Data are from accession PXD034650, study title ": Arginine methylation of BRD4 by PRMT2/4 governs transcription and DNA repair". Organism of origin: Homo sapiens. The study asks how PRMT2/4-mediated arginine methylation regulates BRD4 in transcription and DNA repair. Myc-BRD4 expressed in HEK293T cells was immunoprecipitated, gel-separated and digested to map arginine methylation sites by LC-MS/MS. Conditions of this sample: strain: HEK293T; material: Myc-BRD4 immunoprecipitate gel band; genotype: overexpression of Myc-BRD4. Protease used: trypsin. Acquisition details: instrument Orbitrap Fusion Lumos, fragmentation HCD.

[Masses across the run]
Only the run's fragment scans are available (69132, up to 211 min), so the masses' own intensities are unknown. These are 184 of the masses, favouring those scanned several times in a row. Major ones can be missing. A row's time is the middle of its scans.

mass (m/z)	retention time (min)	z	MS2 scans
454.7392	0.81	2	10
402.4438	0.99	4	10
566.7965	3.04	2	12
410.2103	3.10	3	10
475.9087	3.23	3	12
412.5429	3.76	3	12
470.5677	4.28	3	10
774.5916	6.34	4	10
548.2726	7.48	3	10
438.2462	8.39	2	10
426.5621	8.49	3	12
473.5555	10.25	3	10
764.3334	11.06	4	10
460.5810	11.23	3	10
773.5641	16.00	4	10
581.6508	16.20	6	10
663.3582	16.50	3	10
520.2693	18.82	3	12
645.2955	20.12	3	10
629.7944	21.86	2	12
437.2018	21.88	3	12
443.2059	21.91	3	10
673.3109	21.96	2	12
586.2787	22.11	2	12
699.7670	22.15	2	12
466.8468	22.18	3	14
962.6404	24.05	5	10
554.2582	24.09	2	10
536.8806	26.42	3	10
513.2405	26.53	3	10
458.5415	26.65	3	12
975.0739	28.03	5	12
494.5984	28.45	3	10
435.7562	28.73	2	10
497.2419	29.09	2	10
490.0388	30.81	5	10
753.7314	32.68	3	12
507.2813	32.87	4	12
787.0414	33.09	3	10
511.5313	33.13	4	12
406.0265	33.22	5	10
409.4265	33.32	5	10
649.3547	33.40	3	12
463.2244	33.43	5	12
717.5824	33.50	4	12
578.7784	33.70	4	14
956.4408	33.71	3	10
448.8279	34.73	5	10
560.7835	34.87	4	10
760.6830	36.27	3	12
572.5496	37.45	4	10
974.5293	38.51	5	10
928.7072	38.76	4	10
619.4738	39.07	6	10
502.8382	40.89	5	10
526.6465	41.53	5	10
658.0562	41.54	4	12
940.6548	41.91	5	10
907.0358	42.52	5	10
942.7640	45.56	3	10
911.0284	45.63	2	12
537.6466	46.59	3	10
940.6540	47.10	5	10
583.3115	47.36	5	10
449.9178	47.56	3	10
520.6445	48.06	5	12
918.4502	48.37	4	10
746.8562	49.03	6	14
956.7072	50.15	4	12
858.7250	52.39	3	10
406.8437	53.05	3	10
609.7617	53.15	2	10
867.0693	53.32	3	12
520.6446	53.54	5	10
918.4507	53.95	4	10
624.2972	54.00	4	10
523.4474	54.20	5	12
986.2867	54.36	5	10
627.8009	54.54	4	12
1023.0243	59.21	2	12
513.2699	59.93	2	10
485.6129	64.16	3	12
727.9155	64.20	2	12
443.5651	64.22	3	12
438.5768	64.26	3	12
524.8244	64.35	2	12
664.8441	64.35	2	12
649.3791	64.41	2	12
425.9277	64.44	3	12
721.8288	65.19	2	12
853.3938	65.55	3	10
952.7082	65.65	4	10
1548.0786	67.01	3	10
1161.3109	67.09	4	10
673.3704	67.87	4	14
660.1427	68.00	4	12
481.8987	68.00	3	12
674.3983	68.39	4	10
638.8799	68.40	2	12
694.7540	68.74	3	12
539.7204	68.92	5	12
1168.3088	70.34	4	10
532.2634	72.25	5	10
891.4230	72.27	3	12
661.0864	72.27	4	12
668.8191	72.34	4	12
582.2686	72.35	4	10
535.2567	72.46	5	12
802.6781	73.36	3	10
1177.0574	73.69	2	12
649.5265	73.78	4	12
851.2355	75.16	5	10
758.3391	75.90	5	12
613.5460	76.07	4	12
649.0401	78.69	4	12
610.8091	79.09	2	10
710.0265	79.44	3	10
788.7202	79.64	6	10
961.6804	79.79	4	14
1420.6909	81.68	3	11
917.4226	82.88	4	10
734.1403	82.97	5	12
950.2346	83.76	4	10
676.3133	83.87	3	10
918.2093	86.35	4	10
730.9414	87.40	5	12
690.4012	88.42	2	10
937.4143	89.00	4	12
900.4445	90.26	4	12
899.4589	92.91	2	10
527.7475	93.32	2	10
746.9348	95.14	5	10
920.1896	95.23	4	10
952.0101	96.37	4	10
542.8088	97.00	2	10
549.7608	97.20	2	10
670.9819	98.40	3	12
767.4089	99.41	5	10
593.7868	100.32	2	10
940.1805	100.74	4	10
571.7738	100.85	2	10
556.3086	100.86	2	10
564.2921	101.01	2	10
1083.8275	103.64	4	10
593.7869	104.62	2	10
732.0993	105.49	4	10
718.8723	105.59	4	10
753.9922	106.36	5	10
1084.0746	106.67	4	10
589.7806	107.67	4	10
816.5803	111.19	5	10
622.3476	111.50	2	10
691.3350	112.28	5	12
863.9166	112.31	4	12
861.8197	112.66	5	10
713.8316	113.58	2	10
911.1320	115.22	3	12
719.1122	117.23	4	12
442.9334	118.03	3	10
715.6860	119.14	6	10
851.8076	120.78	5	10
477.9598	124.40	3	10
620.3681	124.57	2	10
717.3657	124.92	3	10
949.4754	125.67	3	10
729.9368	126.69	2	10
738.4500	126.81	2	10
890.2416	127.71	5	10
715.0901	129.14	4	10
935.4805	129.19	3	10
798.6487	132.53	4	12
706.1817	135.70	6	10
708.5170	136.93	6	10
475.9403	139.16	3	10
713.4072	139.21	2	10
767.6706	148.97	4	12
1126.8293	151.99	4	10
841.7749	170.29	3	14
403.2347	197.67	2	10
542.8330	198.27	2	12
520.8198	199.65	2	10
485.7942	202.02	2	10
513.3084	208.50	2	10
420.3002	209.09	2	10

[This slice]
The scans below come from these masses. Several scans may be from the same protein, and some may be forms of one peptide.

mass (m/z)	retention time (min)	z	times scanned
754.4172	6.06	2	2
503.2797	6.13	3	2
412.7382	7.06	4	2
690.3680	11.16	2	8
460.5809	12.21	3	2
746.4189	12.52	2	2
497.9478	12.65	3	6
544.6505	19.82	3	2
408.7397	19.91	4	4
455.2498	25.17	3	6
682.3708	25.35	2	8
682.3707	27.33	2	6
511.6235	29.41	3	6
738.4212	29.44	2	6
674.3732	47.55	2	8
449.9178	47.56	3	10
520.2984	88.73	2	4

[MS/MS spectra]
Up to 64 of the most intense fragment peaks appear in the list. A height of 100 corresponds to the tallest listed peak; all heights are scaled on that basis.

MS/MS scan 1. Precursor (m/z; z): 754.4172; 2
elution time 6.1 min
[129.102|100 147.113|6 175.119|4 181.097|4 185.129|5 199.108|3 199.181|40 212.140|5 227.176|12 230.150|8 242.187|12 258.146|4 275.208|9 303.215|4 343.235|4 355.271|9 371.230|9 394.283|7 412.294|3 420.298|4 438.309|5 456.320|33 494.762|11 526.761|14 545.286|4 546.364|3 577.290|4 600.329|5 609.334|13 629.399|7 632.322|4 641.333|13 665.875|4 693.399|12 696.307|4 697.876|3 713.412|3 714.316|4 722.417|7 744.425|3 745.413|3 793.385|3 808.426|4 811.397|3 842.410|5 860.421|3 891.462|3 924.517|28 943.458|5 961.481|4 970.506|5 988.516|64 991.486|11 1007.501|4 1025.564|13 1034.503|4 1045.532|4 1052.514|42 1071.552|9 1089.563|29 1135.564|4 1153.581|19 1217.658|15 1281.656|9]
Proposed sequence: IIKTPM[Oxidation]DM[Oxidation]GTIKK
Probability: 99%
Fragment ions:
y1-H2O	129.102
y1	147.113
a2	199.181
b2	227.176
y2	275.208
int IKT	343.235
b3	355.271
b4-H2O	438.309
b4	456.320
y9-CH4SO++	494.762
y9++	526.761
y10-CH4SO++	545.286
y5	546.364
y10++	577.290
y11-CH4SO++	609.334
y6-CH4SO	629.399
y11-H2O++	632.322
y11++	641.333
y12-CH4SO++	665.875
y6	693.399
y12++	697.876
prec-CH4SO++	722.417
y7-CH4SO	744.425
prec-H2O++	745.413
y7	808.426
y8-CH4SO	891.462
y9-CH4SO	988.516
y9-H2O	1034.503
y9	1052.514
y10-CH4SO	1089.563
y11-CH4SO	1217.658
y11	1281.656

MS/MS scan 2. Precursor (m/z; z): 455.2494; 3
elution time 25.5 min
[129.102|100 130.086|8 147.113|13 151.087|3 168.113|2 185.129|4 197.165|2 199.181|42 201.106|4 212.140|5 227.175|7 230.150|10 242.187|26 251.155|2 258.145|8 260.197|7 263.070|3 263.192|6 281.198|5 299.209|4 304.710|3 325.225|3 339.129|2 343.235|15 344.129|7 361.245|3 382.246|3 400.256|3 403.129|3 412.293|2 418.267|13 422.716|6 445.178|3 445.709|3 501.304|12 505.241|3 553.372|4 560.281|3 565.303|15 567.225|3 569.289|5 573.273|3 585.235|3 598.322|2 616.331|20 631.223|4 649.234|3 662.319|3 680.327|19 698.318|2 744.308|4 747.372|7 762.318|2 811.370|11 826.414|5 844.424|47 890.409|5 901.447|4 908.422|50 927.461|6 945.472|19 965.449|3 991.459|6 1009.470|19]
Compared with scan 1, the neutral mass is about 144.09 Da lighter. The peaks in common include that scan's b2 and y1. Moved by the same mass, divided by the ion's charge: scan 1's y9 to 908.422 (y8 here), y10++ to 505.241 (y9++ here), y11++ to 569.289 (y10++ here).
Proposed sequence: IIKTPMDM[Oxidation]GTIK
Probability: 99%
Fragment ions:
y1-H2O	129.102
y1-NH3	130.086
y1	147.113
a2	199.181
int KT-H2O	212.140
b2	227.175
int KT	230.150
y2-H2O	242.187
y2	260.197
int DM[Oxidation]	263.070
y3-H2O	343.235
int PMD	344.129
y3	361.245
y4-H2O	400.256
y4	418.267
int TPMD	445.178
y8-H2O++	445.709
y5-CH4SO	501.304
y9++	505.241
b5	553.372
y10-H2O++	560.281
y5	565.303
y10++	569.289
y6-CH4SO	616.331
int PMDM[Oxidation]GT	649.234
y6-H2O	662.319
y6	680.327
y7-CH4SO	747.372
y7	811.370
y8-CH4SO	844.424
y8-H2O	890.409
y8	908.422
y9-CH4SO	945.472
y9-H2O	991.459
y9	1009.470

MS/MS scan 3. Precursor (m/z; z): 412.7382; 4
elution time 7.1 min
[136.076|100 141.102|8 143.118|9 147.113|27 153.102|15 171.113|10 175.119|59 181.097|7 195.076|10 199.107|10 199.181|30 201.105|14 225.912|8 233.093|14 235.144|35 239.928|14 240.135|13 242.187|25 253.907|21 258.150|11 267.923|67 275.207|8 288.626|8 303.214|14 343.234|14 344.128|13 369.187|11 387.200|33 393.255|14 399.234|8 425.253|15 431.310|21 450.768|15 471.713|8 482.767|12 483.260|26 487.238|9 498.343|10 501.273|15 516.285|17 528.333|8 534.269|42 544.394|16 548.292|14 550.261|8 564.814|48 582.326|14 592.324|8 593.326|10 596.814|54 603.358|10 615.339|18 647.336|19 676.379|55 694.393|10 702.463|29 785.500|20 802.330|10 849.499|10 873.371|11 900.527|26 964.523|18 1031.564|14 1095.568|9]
Relative to scan 2, the neutral mass is about 284.20 Da heavier. Shifted by that mass: scan 2's y1 to 431.310 (y3 here), y2 to 544.394 (y4 here), y4 to 702.463 (y6 here), y5 to 849.499 (y7 here), y6 to 964.523 (y8 here).
Proposed sequence: IIKTPMDM[Oxidation]GTIKKR
Probability: 99%
Fragment ions:
y1	175.119
a2	199.181
y2	303.214
int IKT	343.234
int PMD	344.128
y7-CH4SO++	393.255
y7++	425.253
y3	431.310
y8-CH4SO++	450.768
y8++	482.767
y9-CH4SO++	516.285
y4	544.394
y9++	548.292
y10-CH4SO++	564.814
y10++	596.814
y11-CH4SO++	615.339
y11++	647.336
y6	702.463
y7-CH4SO	785.500
y7	849.499
y8-CH4SO	900.527
y8	964.523
y9-CH4SO	1031.564
y9	1095.568

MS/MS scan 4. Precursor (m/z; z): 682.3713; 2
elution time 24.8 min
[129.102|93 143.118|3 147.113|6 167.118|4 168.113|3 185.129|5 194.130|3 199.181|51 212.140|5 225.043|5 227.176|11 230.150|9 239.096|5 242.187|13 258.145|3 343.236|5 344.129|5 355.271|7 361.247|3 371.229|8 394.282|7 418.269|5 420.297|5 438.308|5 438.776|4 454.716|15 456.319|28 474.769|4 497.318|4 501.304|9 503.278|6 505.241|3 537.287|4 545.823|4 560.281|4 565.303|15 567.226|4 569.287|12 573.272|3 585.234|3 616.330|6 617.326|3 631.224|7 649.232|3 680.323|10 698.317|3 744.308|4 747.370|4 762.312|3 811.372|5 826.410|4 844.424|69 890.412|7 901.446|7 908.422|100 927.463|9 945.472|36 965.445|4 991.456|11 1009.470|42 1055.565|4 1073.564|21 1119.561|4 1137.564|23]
Same neutral mass as scan 2, in a different charge state. Shared peaks include that scan's y3, y4, y5, y7, y8, y9, y9++ and y10++.
Proposed sequence: IIKTPMDM[Oxidation]GTIK
Probability: 99%
Fragment ions:
y1-H2O	129.102
y1	147.113
a2	199.181
int KT-H2O	212.140
b2	227.176
int KT	230.150
y2-H2O	242.187
y3-H2O	343.236
int PMD	344.129
b3	355.271
y3	361.247
y4	418.269
b4-H2O	438.308
y8++	454.716
b4	456.319
y5-CH4SO	501.304
y9++	505.241
y10-CH4SO++	537.287
y10-H2O++	560.281
y5	565.303
y10++	569.287
y6-CH4SO	616.330
int PMDM[Oxidation]GT	649.232
y7-CH4SO	747.370
y7	811.372
y8-CH4SO	844.424
y8-H2O	890.412
y8	908.422
y9-CH4SO	945.472
y9-H2O	991.456
y9	1009.470
y10-CH4SO	1073.564
y10-H2O	1119.561
y10	1137.564

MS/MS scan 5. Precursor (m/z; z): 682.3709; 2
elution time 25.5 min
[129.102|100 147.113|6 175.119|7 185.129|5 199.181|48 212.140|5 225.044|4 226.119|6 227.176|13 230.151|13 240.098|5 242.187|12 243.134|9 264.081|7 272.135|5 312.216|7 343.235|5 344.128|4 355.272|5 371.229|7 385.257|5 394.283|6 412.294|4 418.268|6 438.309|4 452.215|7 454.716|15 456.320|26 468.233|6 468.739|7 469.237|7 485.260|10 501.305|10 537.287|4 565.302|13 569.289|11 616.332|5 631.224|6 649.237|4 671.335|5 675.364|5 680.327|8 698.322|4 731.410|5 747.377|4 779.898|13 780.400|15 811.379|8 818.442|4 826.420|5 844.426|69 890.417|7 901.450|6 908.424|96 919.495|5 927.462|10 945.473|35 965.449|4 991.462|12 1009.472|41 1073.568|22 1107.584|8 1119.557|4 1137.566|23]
Same precursor as scan 4. Shared peaks include that scan's y4, y5, y7, y8, y8++, y9, y10 and y10++.
Proposed sequence: IIKTPMDM[Oxidation]GTIK
Probability: 99%
Fragment ions:
y1-H2O	129.102
y1	147.113
a2	199.181
int KT-H2O	212.140
b2	227.176
int KT	230.151
y2-H2O	242.187
y3-H2O	343.235
int PMD	344.128
b3	355.272
y4	418.268
b4-H2O	438.309
y8++	454.716
b4	456.320
y5-CH4SO	501.305
y10-CH4SO++	537.287
y5	565.302
y10++	569.289
y6-CH4SO	616.332
int PMDM[Oxidation]GT	649.237
y6	680.327
y7-CH4SO	747.377
y7	811.379
y8-CH4SO	844.426
y8-H2O	890.417
y8	908.424
y9-CH4SO	945.473
y9-H2O	991.462
y9	1009.472
y10-CH4SO	1073.568
y10-H2O	1119.557
y10	1137.566

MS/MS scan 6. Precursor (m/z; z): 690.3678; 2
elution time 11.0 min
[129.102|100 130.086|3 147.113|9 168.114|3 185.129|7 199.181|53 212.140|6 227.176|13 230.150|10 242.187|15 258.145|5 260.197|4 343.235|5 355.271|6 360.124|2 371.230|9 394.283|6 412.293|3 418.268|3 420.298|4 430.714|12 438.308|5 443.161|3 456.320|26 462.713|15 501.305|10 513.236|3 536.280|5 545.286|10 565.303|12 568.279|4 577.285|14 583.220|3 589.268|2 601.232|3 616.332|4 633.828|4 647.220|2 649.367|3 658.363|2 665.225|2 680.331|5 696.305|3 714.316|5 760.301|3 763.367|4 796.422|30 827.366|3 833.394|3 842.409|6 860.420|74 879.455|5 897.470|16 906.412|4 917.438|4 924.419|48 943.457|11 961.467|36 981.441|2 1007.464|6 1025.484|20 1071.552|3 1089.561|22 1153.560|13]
Relative to scan 4, the neutral mass is about 15.99 Da heavier. The peaks in common include that scan's b2, b3, b4, y1, y4 and y5. Shifted by that mass, divided by the ion's charge: that scan's y7 to 827.366, y8 to 924.419, y8++ to 462.713, y9++ to 513.236, y10 to 1153.560.
Proposed sequence: IIKTPM[Oxidation]DM[Oxidation]GTIK
Probability: 99%
Fragment ions:
y1-H2O	129.102
y1-NH3	130.086
y1	147.113
a2	199.181
b2	227.176
y2-H2O	242.187
y2	260.197
y3-H2O	343.235
b3	355.271
int PM[Oxidation]D	360.124
y4	418.268
y8-CH4SO++	430.714
b4-H2O	438.308
b4	456.320
y8++	462.713
y5-CH4SO	501.305
y9++	513.236
y10-CH4SO++	545.286
y5	565.303
y10-H2O++	568.279
y10++	577.285
y6-CH4SO	616.332
y11++	633.828
int PM[Oxidation]DM[Oxidation]GT	665.225
y6	680.331
y7-CH4SO	763.367
y7	827.366
y8-CH4SO	860.420
y8-H2O	906.412
y8	924.419
y9-CH4SO	961.467
y9-H2O	1007.464
y10-CH4SO	1089.561
y10	1153.560

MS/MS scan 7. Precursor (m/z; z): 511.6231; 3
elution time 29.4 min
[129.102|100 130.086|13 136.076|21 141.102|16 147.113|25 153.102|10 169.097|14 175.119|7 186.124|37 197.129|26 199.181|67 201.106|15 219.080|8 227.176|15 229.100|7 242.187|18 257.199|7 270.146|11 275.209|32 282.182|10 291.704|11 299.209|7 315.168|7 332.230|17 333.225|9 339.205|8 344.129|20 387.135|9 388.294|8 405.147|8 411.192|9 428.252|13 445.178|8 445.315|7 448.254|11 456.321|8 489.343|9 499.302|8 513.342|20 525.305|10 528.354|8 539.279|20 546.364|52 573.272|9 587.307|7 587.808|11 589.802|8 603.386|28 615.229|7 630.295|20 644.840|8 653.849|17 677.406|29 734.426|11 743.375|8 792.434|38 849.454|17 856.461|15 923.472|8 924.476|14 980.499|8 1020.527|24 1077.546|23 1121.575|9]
Relative to scan 1, this peptide measures about 25.03 Da heavier. Shared peaks include scan 1's b2, b4, y1, y2 and y5. Moved by the same mass, divided by the ion's charge: scan 1's y9 to 1077.546, y9++ to 539.279, y10++ to 589.802, y11++ to 653.849.
Proposed sequence: IIKTPMD[Carbamidomethyl]MGTIKK
Probability: 60%
Not ruled out: IIKTPM[Carbamidomethyl]DMGTIKK (5%); none of these (35%)
Fragment ions for the first candidate:
y1-H2O	129.102
y1-NH3	130.086
y1	147.113
a2	199.181
b2	227.176
y2-H2O	257.199
y2	275.209
y6++	339.205
y3	388.294
b4	456.321
y4	489.343
y5-H2O	528.354
y9++	539.279
y5	546.364
y10++	589.802
y11-H2O++	644.840
y11++	653.849
y6	677.406
y7	849.454
b7	856.461
y8	980.499
y9	1077.546

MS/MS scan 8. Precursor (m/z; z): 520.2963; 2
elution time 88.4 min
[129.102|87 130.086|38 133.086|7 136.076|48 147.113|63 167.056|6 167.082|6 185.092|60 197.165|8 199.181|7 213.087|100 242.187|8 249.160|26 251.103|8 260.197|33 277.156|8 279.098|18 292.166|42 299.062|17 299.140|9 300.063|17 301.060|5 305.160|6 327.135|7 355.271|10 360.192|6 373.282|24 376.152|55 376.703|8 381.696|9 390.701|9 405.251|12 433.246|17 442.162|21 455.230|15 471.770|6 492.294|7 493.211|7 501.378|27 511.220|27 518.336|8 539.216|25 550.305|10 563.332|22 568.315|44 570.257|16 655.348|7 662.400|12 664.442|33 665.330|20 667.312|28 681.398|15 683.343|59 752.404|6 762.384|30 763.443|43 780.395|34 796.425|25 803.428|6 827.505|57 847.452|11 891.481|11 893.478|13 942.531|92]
Proposed sequence: PDYYKIIK
Probability: 99%
Fragment ions:
y1-H2O	129.102
y1-NH3	130.086
Imm-Y	136.076
y1	147.113
a2	185.092
b2	213.087
y2-H2O	242.187
int DY-CO	251.103
y2	260.197
int DY	279.098
int YK	292.166
int YY-CO	299.140
int YY	327.135
y3-H2O	355.271
y3	373.282
b3	376.152
b6-H2O++	381.696
b6++	390.701
int YKI	405.251
int DYY	442.162
int YYK	455.230
y7++	471.770
y4	501.378
a4	511.220
int YKII	518.336
b4	539.216
int YYKI	568.315
int DYYK	570.257
y5	664.442
b5	667.312
a6	752.404
b6-H2O	762.384
b6	780.395
y6	827.505
b7	893.478
y7	942.531

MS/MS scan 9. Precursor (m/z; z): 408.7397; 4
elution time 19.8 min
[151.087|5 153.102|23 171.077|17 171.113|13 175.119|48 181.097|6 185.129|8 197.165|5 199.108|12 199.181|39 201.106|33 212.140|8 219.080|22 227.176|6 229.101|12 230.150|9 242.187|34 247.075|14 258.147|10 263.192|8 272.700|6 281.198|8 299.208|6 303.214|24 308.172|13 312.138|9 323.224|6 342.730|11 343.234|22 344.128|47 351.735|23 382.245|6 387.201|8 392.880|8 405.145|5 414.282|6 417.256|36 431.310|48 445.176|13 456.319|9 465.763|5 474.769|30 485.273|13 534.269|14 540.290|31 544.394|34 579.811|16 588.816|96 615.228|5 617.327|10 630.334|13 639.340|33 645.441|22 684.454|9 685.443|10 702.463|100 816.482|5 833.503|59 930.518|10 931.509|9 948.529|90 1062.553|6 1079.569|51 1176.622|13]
Compared with scan 3, the neutral mass is about 15.99 Da lighter. Shared peaks include scan 3's y1, y2, y3, y4 and y6. Shifted by that mass, divided by the ion's charge: scan 3's y7 to 833.503, y7++ to 417.256, y8 to 948.529, y8++ to 474.769, y9 to 1079.569.
Proposed sequence: IIKTPMDMGTIKKR
Probability: 99%
Fragment ions:
int TP-CO	171.113
y1	175.119
int TP-H2O	181.097
int TP	199.108
a2	199.181
int PM-CO	201.106
int KT-H2O	212.140
int MD-CO	219.080
b2	227.176
int PM	229.101
int KT	230.150
int IK	242.187
int MD	247.075
y4++	272.700
y2	303.214
y5++	323.224
y6-H2O++	342.730
int IKT	343.234
int PMD	344.128
y6++	351.735
y10+++	392.880
int DMGT	405.145
y3-NH3	414.282
y7++	417.256
y3	431.310
int TPMD	445.176
b4	456.319
y8-H2O++	465.763
y8++	474.769
y9++	540.290
y4	544.394
y10-H2O++	579.811
y10++	588.816
y11-H2O++	630.334
y11++	639.340
y5	645.441
y6-H2O	684.454
y6-NH3	685.443
y6	702.463
y7-NH3	816.482
y7	833.503
y8-H2O	930.518
y8-NH3	931.509
y8	948.529
y9-NH3	1062.553
y9	1079.569
y10	1176.622

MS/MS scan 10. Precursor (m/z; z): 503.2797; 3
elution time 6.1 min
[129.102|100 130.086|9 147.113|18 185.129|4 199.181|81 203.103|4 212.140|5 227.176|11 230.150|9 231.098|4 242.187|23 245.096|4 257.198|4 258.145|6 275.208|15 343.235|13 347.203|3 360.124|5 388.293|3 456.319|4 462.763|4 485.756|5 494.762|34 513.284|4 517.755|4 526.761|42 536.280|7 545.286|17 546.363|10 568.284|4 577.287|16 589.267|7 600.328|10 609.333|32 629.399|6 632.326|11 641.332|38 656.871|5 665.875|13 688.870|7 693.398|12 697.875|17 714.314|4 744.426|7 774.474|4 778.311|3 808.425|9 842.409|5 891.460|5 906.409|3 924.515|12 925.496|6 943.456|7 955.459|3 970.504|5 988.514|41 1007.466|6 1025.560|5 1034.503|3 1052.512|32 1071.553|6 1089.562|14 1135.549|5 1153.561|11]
The same neutral mass as scan 1, in a different charge state and at about the same time. Shared peaks include scan 1's y5, y6, y7, y9, y9++, y10++, y11++ and y12++.
Proposed sequence: IIKTPM[Oxidation]DM[Oxidation]GTIKK
Probability: 99%
Fragment ions:
y1-H2O	129.102
y1-NH3	130.086
y1	147.113
a2	199.181
int KT-H2O	212.140
b2	227.176
int KT	230.150
int IK	242.187
int PM[Oxidation]	245.096
y2-H2O	257.198
y2	275.208
int IKT	343.235
y6++	347.203
int PM[Oxidation]D	360.124
y3	388.293
b4	456.319
y9-CH4SO++	494.762
y9-H2O++	517.755
y9++	526.761
y10-CH4SO++	545.286
y5	546.363
y10-H2O++	568.284
y10++	577.287
y11-CH4SO++	609.333
y6-CH4SO	629.399
y11-H2O++	632.326
y11++	641.332
y12-CH4SO++	665.875
y12-H2O++	688.870
y6	693.398
y12++	697.875
y7-CH4SO	744.426
y7	808.425
y8-CH4SO	891.460
y8	955.459
y9-CH4SO	988.514
y9-H2O	1034.503
y9	1052.512
y10-CH4SO	1089.562
y10-H2O	1135.549
y10	1153.561

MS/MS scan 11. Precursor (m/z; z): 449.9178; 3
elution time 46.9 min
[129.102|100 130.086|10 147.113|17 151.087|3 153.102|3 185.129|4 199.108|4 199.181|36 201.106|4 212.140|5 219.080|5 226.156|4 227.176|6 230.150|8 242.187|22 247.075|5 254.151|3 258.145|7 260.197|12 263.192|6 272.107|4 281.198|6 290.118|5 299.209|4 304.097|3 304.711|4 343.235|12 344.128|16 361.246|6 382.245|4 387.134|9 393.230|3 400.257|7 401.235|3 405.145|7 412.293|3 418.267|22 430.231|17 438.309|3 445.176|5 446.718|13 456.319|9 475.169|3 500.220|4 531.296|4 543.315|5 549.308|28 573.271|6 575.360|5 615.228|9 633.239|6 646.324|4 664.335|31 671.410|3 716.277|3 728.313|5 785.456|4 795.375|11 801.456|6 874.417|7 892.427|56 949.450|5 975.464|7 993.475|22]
Relative to scan 2, the neutral mass is about 15.99 Da lighter. Shared peaks include scan 2's b2, y1, y2, y3 and y4. Moved by the same mass: scan 2's y5 to 549.308, y6 to 664.335, y7 to 795.375, y8 to 892.427, y9 to 993.475.
Proposed sequence: IIKTPMDMGTIK
Probability: 99%
Fragment ions:
y1-H2O	129.102
y1-NH3	130.086
y1	147.113
int TP	199.108
a2	199.181
int KT-H2O	212.140
int MD-CO	219.080
b2	227.176
int KT	230.150
y2-H2O	242.187
int MD	247.075
y2	260.197
int MGT-H2O	272.107
int MGT	290.118
int DMG	304.097
y3-H2O	343.235
int PMD	344.128
y3	361.246
y4-H2O	400.257
int DMGT	405.145
y4	418.267
b4-H2O	438.309
int TPMD	445.176
y8++	446.718
b4	456.319
int PMDM	475.169
y5-H2O	531.296
y5	549.308
int PMDMGT	633.239
y6-H2O	646.324
y6	664.335
y7	795.375
y8-H2O	874.417
y8	892.427
y9-H2O	975.464
y9	993.475

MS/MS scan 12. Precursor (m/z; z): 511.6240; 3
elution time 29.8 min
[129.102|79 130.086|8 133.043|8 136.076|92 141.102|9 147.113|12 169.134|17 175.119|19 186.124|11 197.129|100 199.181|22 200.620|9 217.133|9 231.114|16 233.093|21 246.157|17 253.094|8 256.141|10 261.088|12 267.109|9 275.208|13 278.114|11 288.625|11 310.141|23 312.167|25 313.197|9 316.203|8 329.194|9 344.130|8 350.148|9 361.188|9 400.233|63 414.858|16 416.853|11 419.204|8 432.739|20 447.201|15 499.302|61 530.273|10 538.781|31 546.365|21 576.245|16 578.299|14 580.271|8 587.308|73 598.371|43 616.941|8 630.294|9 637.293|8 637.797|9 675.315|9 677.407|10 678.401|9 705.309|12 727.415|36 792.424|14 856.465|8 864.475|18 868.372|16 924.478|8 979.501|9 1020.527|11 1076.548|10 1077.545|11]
Proposed sequence: IIK[Carbamidomethyl]TPMDMGTIKK
Probability: 15%
Not ruled out: [Carbamidomethyl]-IIKTPMDMGTIKK (15%); IIKTPM[Carbamidomethyl]DMGTIKK (5%); none of these (65%)
Fragment ions for the first candidate:
y1-H2O	129.102
y1-NH3	130.086
y1	147.113
a2	199.181
y2	275.208
y5	546.365
y6	677.407
y7	792.424
b7	856.465
y9	1020.527

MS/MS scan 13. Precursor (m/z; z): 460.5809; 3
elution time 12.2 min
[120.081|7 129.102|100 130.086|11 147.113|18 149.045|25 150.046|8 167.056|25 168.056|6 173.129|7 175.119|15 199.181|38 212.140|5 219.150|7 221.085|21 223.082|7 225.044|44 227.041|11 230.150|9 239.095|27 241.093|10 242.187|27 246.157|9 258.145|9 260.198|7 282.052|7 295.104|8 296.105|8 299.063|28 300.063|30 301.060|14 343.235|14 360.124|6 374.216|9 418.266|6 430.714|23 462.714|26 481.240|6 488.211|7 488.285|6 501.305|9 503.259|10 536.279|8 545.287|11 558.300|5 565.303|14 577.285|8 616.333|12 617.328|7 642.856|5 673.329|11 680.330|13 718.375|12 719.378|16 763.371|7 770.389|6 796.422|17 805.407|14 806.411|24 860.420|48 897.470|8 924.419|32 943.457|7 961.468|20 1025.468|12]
Same neutral mass as scan 6, at another charge. The peaks in common include that scan's y1, y2, y4, y5, y6, y8, y8++ and y10++.
Proposed sequence: IIKTPM[Oxidation]DM[Oxidation]GTIK
Probability: 99%
Fragment ions:
y1-H2O	129.102
y1-NH3	130.086
y1	147.113
a2	199.181
y2-H2O	242.187
y2	260.198
y3-H2O	343.235
int PM[Oxidation]D	360.124
y4	418.266
y8-CH4SO++	430.714
y8++	462.714
y5-CH4SO	501.305
y10-CH4SO++	545.287
y5	565.303
y10++	577.285
y6-CH4SO	616.333
y6	680.330
y7-CH4SO	763.371
y8-CH4SO	860.420
y8	924.419
y9-CH4SO	961.468
y9	1025.468

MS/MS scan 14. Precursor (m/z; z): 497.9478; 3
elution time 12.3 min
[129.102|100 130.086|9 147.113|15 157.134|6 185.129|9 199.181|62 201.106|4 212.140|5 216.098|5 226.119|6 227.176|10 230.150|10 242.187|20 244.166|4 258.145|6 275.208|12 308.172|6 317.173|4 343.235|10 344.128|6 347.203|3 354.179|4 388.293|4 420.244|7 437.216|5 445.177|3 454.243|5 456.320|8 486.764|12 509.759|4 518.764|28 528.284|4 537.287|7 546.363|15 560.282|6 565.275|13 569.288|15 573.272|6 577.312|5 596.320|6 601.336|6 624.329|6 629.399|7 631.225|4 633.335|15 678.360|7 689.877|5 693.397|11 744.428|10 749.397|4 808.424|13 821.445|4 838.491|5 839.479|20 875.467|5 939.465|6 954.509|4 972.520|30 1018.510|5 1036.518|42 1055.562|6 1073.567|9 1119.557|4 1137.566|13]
Against scan 10, this peptide measures about 16.00 Da lighter. Shared peaks include scan 10's b4, y1, y2, y3, y5, y6, y6++ and y7. Moved by the same mass, divided by the ion's charge: that scan's y8 to 939.465, y9 to 1036.518, y9++ to 518.764, y10 to 1137.566, y10++ to 569.288.
Proposed sequence: IIKTPMDM[Oxidation]GTIKK
Probability: 99%
Fragment ions:
y1-H2O	129.102
y1-NH3	130.086
y1	147.113
a2	199.181
int KT-H2O	212.140
b2	227.176
int KT	230.150
int IK	242.187
y2	275.208
int IKT	343.235
int PMD	344.128
y6++	347.203
y3	388.293
int TPMD	445.177
b4	456.320
y9-CH4SO++	486.764
y9-H2O++	509.759
y9++	518.764
y10-CH4SO++	537.287
y5	546.363
y10-H2O++	560.282
y10++	569.288
y11-CH4SO++	601.336
y11-H2O++	624.329
y6-CH4SO	629.399
y11++	633.335
y12++	689.877
y6	693.397
y7-CH4SO	744.428
y7	808.424
y8-CH4SO	875.467
y8	939.465
y9-CH4SO	972.520
y9-H2O	1018.510
y9	1036.518
y10-CH4SO	1073.567
y10-H2O	1119.557
y10	1137.566

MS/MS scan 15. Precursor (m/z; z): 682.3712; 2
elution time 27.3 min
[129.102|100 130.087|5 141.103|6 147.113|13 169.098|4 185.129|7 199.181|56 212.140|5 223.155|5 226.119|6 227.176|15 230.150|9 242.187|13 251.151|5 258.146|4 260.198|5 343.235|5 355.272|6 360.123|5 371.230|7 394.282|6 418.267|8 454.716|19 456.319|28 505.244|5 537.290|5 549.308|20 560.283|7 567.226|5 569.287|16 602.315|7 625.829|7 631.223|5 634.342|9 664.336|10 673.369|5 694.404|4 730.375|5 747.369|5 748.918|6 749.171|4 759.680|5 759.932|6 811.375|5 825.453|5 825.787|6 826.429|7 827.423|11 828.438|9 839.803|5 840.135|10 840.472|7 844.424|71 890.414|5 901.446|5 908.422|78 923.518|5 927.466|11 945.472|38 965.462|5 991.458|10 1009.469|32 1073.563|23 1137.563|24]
Same precursor as scan 4, but 3 min later. A modification may sit on another residue here, which would move the fragments between the two sites. The peaks in common include that scan's y4, y7, y8, y8++, y9, y9++, y10 and y10++.
Proposed sequence: IIKTPM[Oxidation]DMGTIK
Probability: 99%
Fragment ions:
y1-H2O	129.102
y1-NH3	130.087
y1	147.113
a2	199.181
int KT-H2O	212.140
b2	227.176
int KT	230.150
y2-H2O	242.187
y2	260.198
y3-H2O	343.235
b3	355.272
int PM[Oxidation]D	360.123
y4	418.267
y8++	454.716
b4	456.319
y9++	505.244
y10-CH4SO++	537.290
y5	549.308
y10-H2O++	560.283
y10++	569.287
y11++	625.829
y6	664.336
prec-H2O++	673.369
y7-CH4SO	747.369
y7	811.375
y8-CH4SO	844.424
y8-H2O	890.414
y8	908.422
y9-CH4SO	945.472
y9-H2O	991.458
y9	1009.469
y10-CH4SO	1073.563
y10	1137.563

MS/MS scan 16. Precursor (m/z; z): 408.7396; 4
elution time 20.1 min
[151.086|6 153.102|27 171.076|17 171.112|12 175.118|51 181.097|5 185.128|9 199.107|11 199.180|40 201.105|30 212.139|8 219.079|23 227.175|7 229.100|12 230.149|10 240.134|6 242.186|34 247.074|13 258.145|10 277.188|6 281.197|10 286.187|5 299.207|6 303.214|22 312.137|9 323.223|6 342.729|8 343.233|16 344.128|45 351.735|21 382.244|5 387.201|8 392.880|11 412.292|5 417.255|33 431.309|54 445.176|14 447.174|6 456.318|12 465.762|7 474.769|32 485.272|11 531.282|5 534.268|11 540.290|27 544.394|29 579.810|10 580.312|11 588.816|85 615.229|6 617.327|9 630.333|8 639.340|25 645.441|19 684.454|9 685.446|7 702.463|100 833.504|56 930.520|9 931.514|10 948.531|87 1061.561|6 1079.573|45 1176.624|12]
Same precursor as scan 9 and at about the same time. Recurring here: scan 9's y8, y8++, y9, y9++, y10, y10++, y10+++ and y11++.
Proposed sequence: IIKTPMDMGTIKKR
Probability: 99%
Fragment ions:
int TP-CO	171.112
y1	175.118
int TP-H2O	181.097
int TP	199.107
a2	199.180
int PM-CO	201.105
int KT-H2O	212.139
int MD-CO	219.079
b2	227.175
int PM	229.100
int KT	230.149
int IK	242.186
int MD	247.074
b5++	277.188
y2-NH3	286.187
y2	303.214
y5++	323.223
y6-H2O++	342.729
int IKT	343.233
int PMD	344.128
y6++	351.735
y10+++	392.880
y7++	417.255
y3	431.309
int TPMD	445.176
b4	456.318
y8-H2O++	465.762
y8++	474.769
y9-H2O++	531.282
y9++	540.290
y4	544.394
y10-H2O++	579.810
y10-H2O++ isotope	580.312
y10++	588.816
y11-H2O++	630.333
y11++	639.340
y5	645.441
y6-H2O	684.454
y6	702.463
y7	833.504
y8-H2O	930.520
y8	948.531
y9-H2O	1061.561
y9	1079.573
y10	1176.624

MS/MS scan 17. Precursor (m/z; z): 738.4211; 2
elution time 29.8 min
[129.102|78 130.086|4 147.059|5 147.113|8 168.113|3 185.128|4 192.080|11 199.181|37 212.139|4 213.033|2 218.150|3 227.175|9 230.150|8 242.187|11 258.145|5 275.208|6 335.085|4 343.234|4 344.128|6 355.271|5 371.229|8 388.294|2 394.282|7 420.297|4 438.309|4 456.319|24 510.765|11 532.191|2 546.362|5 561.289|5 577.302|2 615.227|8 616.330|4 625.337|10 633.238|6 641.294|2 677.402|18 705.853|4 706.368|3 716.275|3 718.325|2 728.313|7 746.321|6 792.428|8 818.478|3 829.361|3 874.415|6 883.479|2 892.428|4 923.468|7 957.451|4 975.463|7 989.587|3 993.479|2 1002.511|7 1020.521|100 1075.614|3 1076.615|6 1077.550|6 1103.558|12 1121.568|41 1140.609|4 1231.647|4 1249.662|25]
Relative to scan 14, this peptide measures about 15.99 Da lighter. Shared peaks include that scan's b2, b4, y1, y2, y3 and y5. Moved by the same mass, divided by the ion's charge: scan 14's y6 to 677.402, y7 to 792.428, y8 to 923.468, y9 to 1020.521, y9++ to 510.765.
Proposed sequence: IIKTPMDMGTIKK
Probability: 99%
Fragment ions:
y1-H2O	129.102
y1-NH3	130.086
y1	147.113
a2	199.181
int KT-H2O	212.139
b2	227.175
int KT	230.150
int IK	242.187
y2	275.208
int IKT	343.234
int PMD	344.128
b3	355.271
y3	388.294
b4-H2O	438.309
b4	456.319
y9++	510.765
int PMDMG	532.191
y5	546.362
y10++	561.289
y11-H2O++	616.330
y11++	625.337
int PMDMGT	633.238
y6	677.402
y7	792.428
y8	923.468
y9-H2O	1002.511
y9	1020.521
y10-H2O	1103.558
y10	1121.568
y11-H2O	1231.647
y11	1249.662

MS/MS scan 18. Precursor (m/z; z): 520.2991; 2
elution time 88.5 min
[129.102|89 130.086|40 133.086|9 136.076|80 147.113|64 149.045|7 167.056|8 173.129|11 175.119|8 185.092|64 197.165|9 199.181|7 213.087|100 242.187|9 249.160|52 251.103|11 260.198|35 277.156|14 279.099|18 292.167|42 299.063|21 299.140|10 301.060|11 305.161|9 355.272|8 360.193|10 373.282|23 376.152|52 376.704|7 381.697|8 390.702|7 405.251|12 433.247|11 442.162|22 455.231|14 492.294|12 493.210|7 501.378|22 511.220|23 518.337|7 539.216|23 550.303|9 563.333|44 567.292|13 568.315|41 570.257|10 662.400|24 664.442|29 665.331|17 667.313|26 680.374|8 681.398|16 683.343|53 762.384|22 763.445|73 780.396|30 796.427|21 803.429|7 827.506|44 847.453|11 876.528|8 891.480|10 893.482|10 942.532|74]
The same precursor as scan 8 and at about the same time. Recurring here: that scan's b7, y1, y2, y3, y4, y5, y6 and y7.
Proposed sequence: PDYYKIIK
Probability: 90%
Fragment ions:
y1-H2O	129.102
y1-NH3	130.086
Imm-Y	136.076
y1	147.113
a2	185.092
b2	213.087
y2-H2O	242.187
int DY-CO	251.103
y2	260.198
int DY	279.099
int YK	292.167
y3-H2O	355.272
y3	373.282
b3	376.152
b6-H2O++	381.697
b6++	390.702
int YKI	405.251
int DYY	442.162
int YYK	455.231
y4	501.378
a4	511.220
int YKII	518.337
b4	539.216
int YYKI	568.315
int DYYK	570.257
y5	664.442
b5	667.313
b6-H2O	762.384
b6	780.396
y6	827.506
b7	893.482
y7	942.532

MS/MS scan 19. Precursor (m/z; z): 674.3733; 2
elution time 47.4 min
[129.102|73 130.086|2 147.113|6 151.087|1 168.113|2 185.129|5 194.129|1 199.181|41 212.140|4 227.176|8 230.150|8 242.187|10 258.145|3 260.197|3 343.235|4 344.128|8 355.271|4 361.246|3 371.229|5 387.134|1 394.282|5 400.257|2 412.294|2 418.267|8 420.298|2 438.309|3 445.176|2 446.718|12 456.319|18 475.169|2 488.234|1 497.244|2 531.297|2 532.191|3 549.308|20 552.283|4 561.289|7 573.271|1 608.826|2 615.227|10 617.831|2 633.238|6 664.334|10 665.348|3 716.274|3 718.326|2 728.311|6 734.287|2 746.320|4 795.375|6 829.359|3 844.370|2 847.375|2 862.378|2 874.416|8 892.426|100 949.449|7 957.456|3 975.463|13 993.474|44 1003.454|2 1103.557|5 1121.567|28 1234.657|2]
Same neutral mass as scan 11, in a different charge state and at about the same time. Shared peaks include scan 11's y3, y4, y5, y6, y7, y8, y8++ and y9.
Proposed sequence: IIKTPMDMGTIK
Probability: 99%
Fragment ions:
y1-H2O	129.102
y1-NH3	130.086
y1	147.113
a2	199.181
int KT-H2O	212.140
b2	227.176
int KT	230.150
y2-H2O	242.187
y2	260.197
y3-H2O	343.235
int PMD	344.128
b3	355.271
y3	361.246
y4-H2O	400.257
y4	418.267
b4-H2O	438.309
int TPMD	445.176
y8++	446.718
b4	456.319
int PMDM	475.169
y9-H2O++	488.234
y9++	497.244
y5-H2O	531.297
int PMDMG	532.191
y5	549.308
y10-H2O++	552.283
y10++	561.289
y11-H2O++	608.826
y11++	617.831
int PMDMGT	633.238
y6	664.334
y7	795.375
y8-H2O	874.416
y8	892.426
y9-H2O	975.463
y9	993.474
y10-H2O	1103.557
y10	1121.567
y11	1234.657

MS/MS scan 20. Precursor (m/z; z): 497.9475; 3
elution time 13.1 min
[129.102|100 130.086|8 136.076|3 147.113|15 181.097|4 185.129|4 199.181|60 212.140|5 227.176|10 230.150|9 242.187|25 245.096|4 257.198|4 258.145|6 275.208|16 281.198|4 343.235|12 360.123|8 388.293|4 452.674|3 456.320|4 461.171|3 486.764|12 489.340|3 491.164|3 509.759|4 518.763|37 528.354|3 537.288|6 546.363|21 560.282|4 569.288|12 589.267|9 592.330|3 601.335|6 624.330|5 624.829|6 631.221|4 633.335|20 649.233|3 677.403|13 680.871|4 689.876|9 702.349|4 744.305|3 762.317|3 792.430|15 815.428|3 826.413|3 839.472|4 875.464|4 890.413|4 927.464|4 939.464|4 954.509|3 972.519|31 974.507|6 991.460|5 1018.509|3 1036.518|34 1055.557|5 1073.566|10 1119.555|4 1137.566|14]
The same precursor as scan 14. A modification may sit on another residue here, which would move the fragments between the two sites. Recurring here: scan 14's y5, y8, y9, y9++, y10, y10++, y11++ and y12++.
Proposed sequence: IIKTPM[Oxidation]DMGTIKK
Probability: 99%
Fragment ions:
y1-H2O	129.102
y1-NH3	130.086
y1	147.113
a2	199.181
int KT-H2O	212.140
b2	227.176
int KT	230.150
int IK	242.187
int PM[Oxidation]	245.096
y2-H2O	257.198
y2	275.208
int IKT	343.235
int PM[Oxidation]D	360.123
y3	388.293
b4	456.320
int TPM[Oxidation]D	461.171
y9-CH4SO++	486.764
y4	489.340
int PM[Oxidation]DM	491.164
y9-H2O++	509.759
y9++	518.763
y5-H2O	528.354
y10-CH4SO++	537.288
y5	546.363
y10-H2O++	560.282
y10++	569.288
y11-CH4SO++	601.335
y11-H2O++	624.330
y11-H2O++ isotope	624.829
y11++	633.335
int PM[Oxidation]DMGT	649.233
y6	677.403
y12-H2O++	680.871
y12++	689.876
y7	792.430
b7	815.428
y8-CH4SO	875.464
y8	939.464
y9-CH4SO	972.519
y9-H2O	1018.509
y9	1036.518
y10-CH4SO	1073.566
y10-H2O	1119.555
y10	1137.566

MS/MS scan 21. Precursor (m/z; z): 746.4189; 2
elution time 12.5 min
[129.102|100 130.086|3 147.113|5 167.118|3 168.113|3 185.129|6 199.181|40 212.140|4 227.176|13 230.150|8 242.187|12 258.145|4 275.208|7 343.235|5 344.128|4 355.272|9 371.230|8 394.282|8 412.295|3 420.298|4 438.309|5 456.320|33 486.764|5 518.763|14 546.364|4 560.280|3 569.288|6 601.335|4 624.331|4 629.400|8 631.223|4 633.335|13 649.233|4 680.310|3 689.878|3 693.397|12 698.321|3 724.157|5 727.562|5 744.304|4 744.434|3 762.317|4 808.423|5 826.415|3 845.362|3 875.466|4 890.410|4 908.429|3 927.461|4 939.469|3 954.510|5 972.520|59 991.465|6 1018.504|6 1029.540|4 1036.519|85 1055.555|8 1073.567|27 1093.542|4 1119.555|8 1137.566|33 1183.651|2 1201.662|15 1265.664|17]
The same neutral mass as scan 14, in a different charge state and at about the same time. Recurring here: scan 14's y7, y8, y9, y9++, y10, y10++, y11++ and y12++.
Proposed sequence: IIKTPMDM[Oxidation]GTIKK
Probability: 99%
Fragment ions:
y1-H2O	129.102
y1-NH3	130.086
y1	147.113
a2	199.181
int KT-H2O	212.140
b2	227.176
int KT	230.150
int IK	242.187
y2	275.208
int IKT	343.235
int PMD	344.128
b3	355.272
b4-H2O	438.309
b4	456.320
y9-CH4SO++	486.764
y9++	518.763
y5	546.364
y10-H2O++	560.280
y10++	569.288
y11-CH4SO++	601.335
y11-H2O++	624.331
y6-CH4SO	629.400
y11++	633.335
int PMDM[Oxidation]GT	649.233
y12++	689.878
y6	693.397
y7	808.423
y8-CH4SO	875.466
y8	939.469
y9-CH4SO	972.520
y9-H2O	1018.504
y9	1036.519
y10-CH4SO	1073.567
y10-H2O	1119.555
y10	1137.566
y11-CH4SO	1201.662
y11	1265.664

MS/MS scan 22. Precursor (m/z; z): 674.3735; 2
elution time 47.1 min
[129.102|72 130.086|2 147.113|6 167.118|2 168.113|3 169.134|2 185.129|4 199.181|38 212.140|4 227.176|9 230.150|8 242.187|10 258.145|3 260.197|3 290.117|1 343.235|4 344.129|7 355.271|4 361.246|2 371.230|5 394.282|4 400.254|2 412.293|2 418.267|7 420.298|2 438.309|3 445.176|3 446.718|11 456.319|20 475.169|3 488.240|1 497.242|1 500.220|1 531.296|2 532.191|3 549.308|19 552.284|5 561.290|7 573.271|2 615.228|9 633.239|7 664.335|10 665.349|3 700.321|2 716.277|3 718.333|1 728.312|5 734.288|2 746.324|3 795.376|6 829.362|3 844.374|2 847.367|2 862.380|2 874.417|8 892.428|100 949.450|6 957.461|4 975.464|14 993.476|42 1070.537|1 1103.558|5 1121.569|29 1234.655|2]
The same precursor as scan 19 and at about the same time. Recurring here: that scan's y7, y8, y8++, y9, y9++, y10, y10++ and y11.
Proposed sequence: IIKTPMDMGTIK
Probability: 99%
Fragment ions:
y1-H2O	129.102
y1-NH3	130.086
y1	147.113
a2	199.181
int KT-H2O	212.140
b2	227.176
int KT	230.150
y2-H2O	242.187
y2	260.197
int MGT	290.117
y3-H2O	343.235
int PMD	344.129
b3	355.271
y3	361.246
y4-H2O	400.254
y4	418.267
b4-H2O	438.309
int TPMD	445.176
y8++	446.718
b4	456.319
int PMDM	475.169
y9-H2O++	488.240
y9++	497.242
y5-H2O	531.296
int PMDMG	532.191
y5	549.308
y10-H2O++	552.284
y10++	561.290
int PMDMGT	633.239
y6	664.335
y7	795.376
y8-H2O	874.417
y8	892.428
y9-H2O	975.464
y9	993.476
b10-H2O	1070.537
y10-H2O	1103.558
y10	1121.569
y11	1234.655

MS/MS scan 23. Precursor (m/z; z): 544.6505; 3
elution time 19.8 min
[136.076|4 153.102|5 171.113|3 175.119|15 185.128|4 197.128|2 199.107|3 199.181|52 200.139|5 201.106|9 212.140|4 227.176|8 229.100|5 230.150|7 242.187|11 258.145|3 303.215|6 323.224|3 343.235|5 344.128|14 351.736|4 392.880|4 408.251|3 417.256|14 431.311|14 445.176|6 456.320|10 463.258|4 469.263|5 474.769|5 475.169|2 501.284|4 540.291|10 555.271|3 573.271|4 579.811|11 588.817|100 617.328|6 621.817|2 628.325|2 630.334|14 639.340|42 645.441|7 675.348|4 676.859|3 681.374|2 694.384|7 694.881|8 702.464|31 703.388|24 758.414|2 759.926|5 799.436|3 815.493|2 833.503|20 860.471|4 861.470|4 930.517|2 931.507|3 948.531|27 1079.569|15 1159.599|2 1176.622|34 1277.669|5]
The same neutral mass as scan 9, in a different charge state and at about the same time. Shared peaks include scan 9's y7++, y8, y8++, y9, y9++, y10, y10++ and y11++.
Proposed sequence: IIKTPMDMGTIKKR
Probability: 99%
Fragment ions:
int TP-CO	171.113
y1	175.119
int TP	199.107
a2	199.181
int PM-CO	201.106
int KT-H2O	212.140
b2	227.176
int PM	229.100
int KT	230.150
int IK	242.187
y2	303.215
y5++	323.224
int IKT	343.235
int PMD	344.128
y6++	351.736
y7-H2O++	408.251
y7++	417.256
y3	431.311
int TPMD	445.176
b4	456.320
y12+++	469.263
y8++	474.769
int PMDM	475.169
y9++	540.291
y10-H2O++	579.811
y10++	588.817
y11-H2O++	630.334
y11++	639.340
y5	645.441
y12-H2O++	694.384
y12-NH3++	694.881
y6	702.464
y12++	703.388
y13++	759.926
b7	799.436
y7-H2O	815.493
y7	833.503
y8-H2O	930.517
y8-NH3	931.507
y8	948.531
y9	1079.569
y10-NH3	1159.599
y10	1176.622
y11	1277.669

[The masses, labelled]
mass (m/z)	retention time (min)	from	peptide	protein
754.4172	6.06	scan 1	IIKTPM[Oxidation]DM[Oxidation]GTIKK	BRD4
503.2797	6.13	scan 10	IIKTPM[Oxidation]DM[Oxidation]GTIKK	BRD4
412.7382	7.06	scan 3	IIKTPMDM[Oxidation]GTIKKR	BRD4
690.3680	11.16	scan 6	IIKTPM[Oxidation]DM[Oxidation]GTIK	BRD4
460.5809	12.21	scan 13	IIKTPM[Oxidation]DM[Oxidation]GTIK	BRD4
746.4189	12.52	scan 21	IIKTPMDM[Oxidation]GTIKK	BRD4
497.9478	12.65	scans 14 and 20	IIKTPMDM[Oxidation]GTIKK	BRD4
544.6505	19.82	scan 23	IIKTPMDMGTIKKR	BRD4
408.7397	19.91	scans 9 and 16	IIKTPMDMGTIKKR	BRD4
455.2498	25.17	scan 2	IIKTPMDM[Oxidation]GTIK	BRD4
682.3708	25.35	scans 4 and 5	IIKTPMDM[Oxidation]GTIK	BRD4
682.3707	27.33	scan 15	IIKTPM[Oxidation]DMGTIK	BRD4
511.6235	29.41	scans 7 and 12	IIKTPMD[Carbamidomethyl]MGTIKK (uncertain)	BRD4, if the peptide is right
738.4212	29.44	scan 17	IIKTPMDMGTIKK	BRD4
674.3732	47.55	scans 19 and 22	IIKTPMDMGTIK	BRD4
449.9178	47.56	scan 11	IIKTPMDMGTIK	BRD4
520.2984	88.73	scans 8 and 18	PDYYKIIK	BRD4 (or a close relative)

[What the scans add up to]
- Scans 1, 2, 3, 4, 5, 6, 8, 9, 10, 11, 13, 14, 15, 16, 17, 18, 19, 20, 21, 22 and 23: 4 peptides of Bromodomain-containing protein 4 (BRD4, O60885). These scans cover residues 95-113 of its 1362 residues. 1 of the peptides could also come from a close relative. Scans 7 and 12 may belong here too.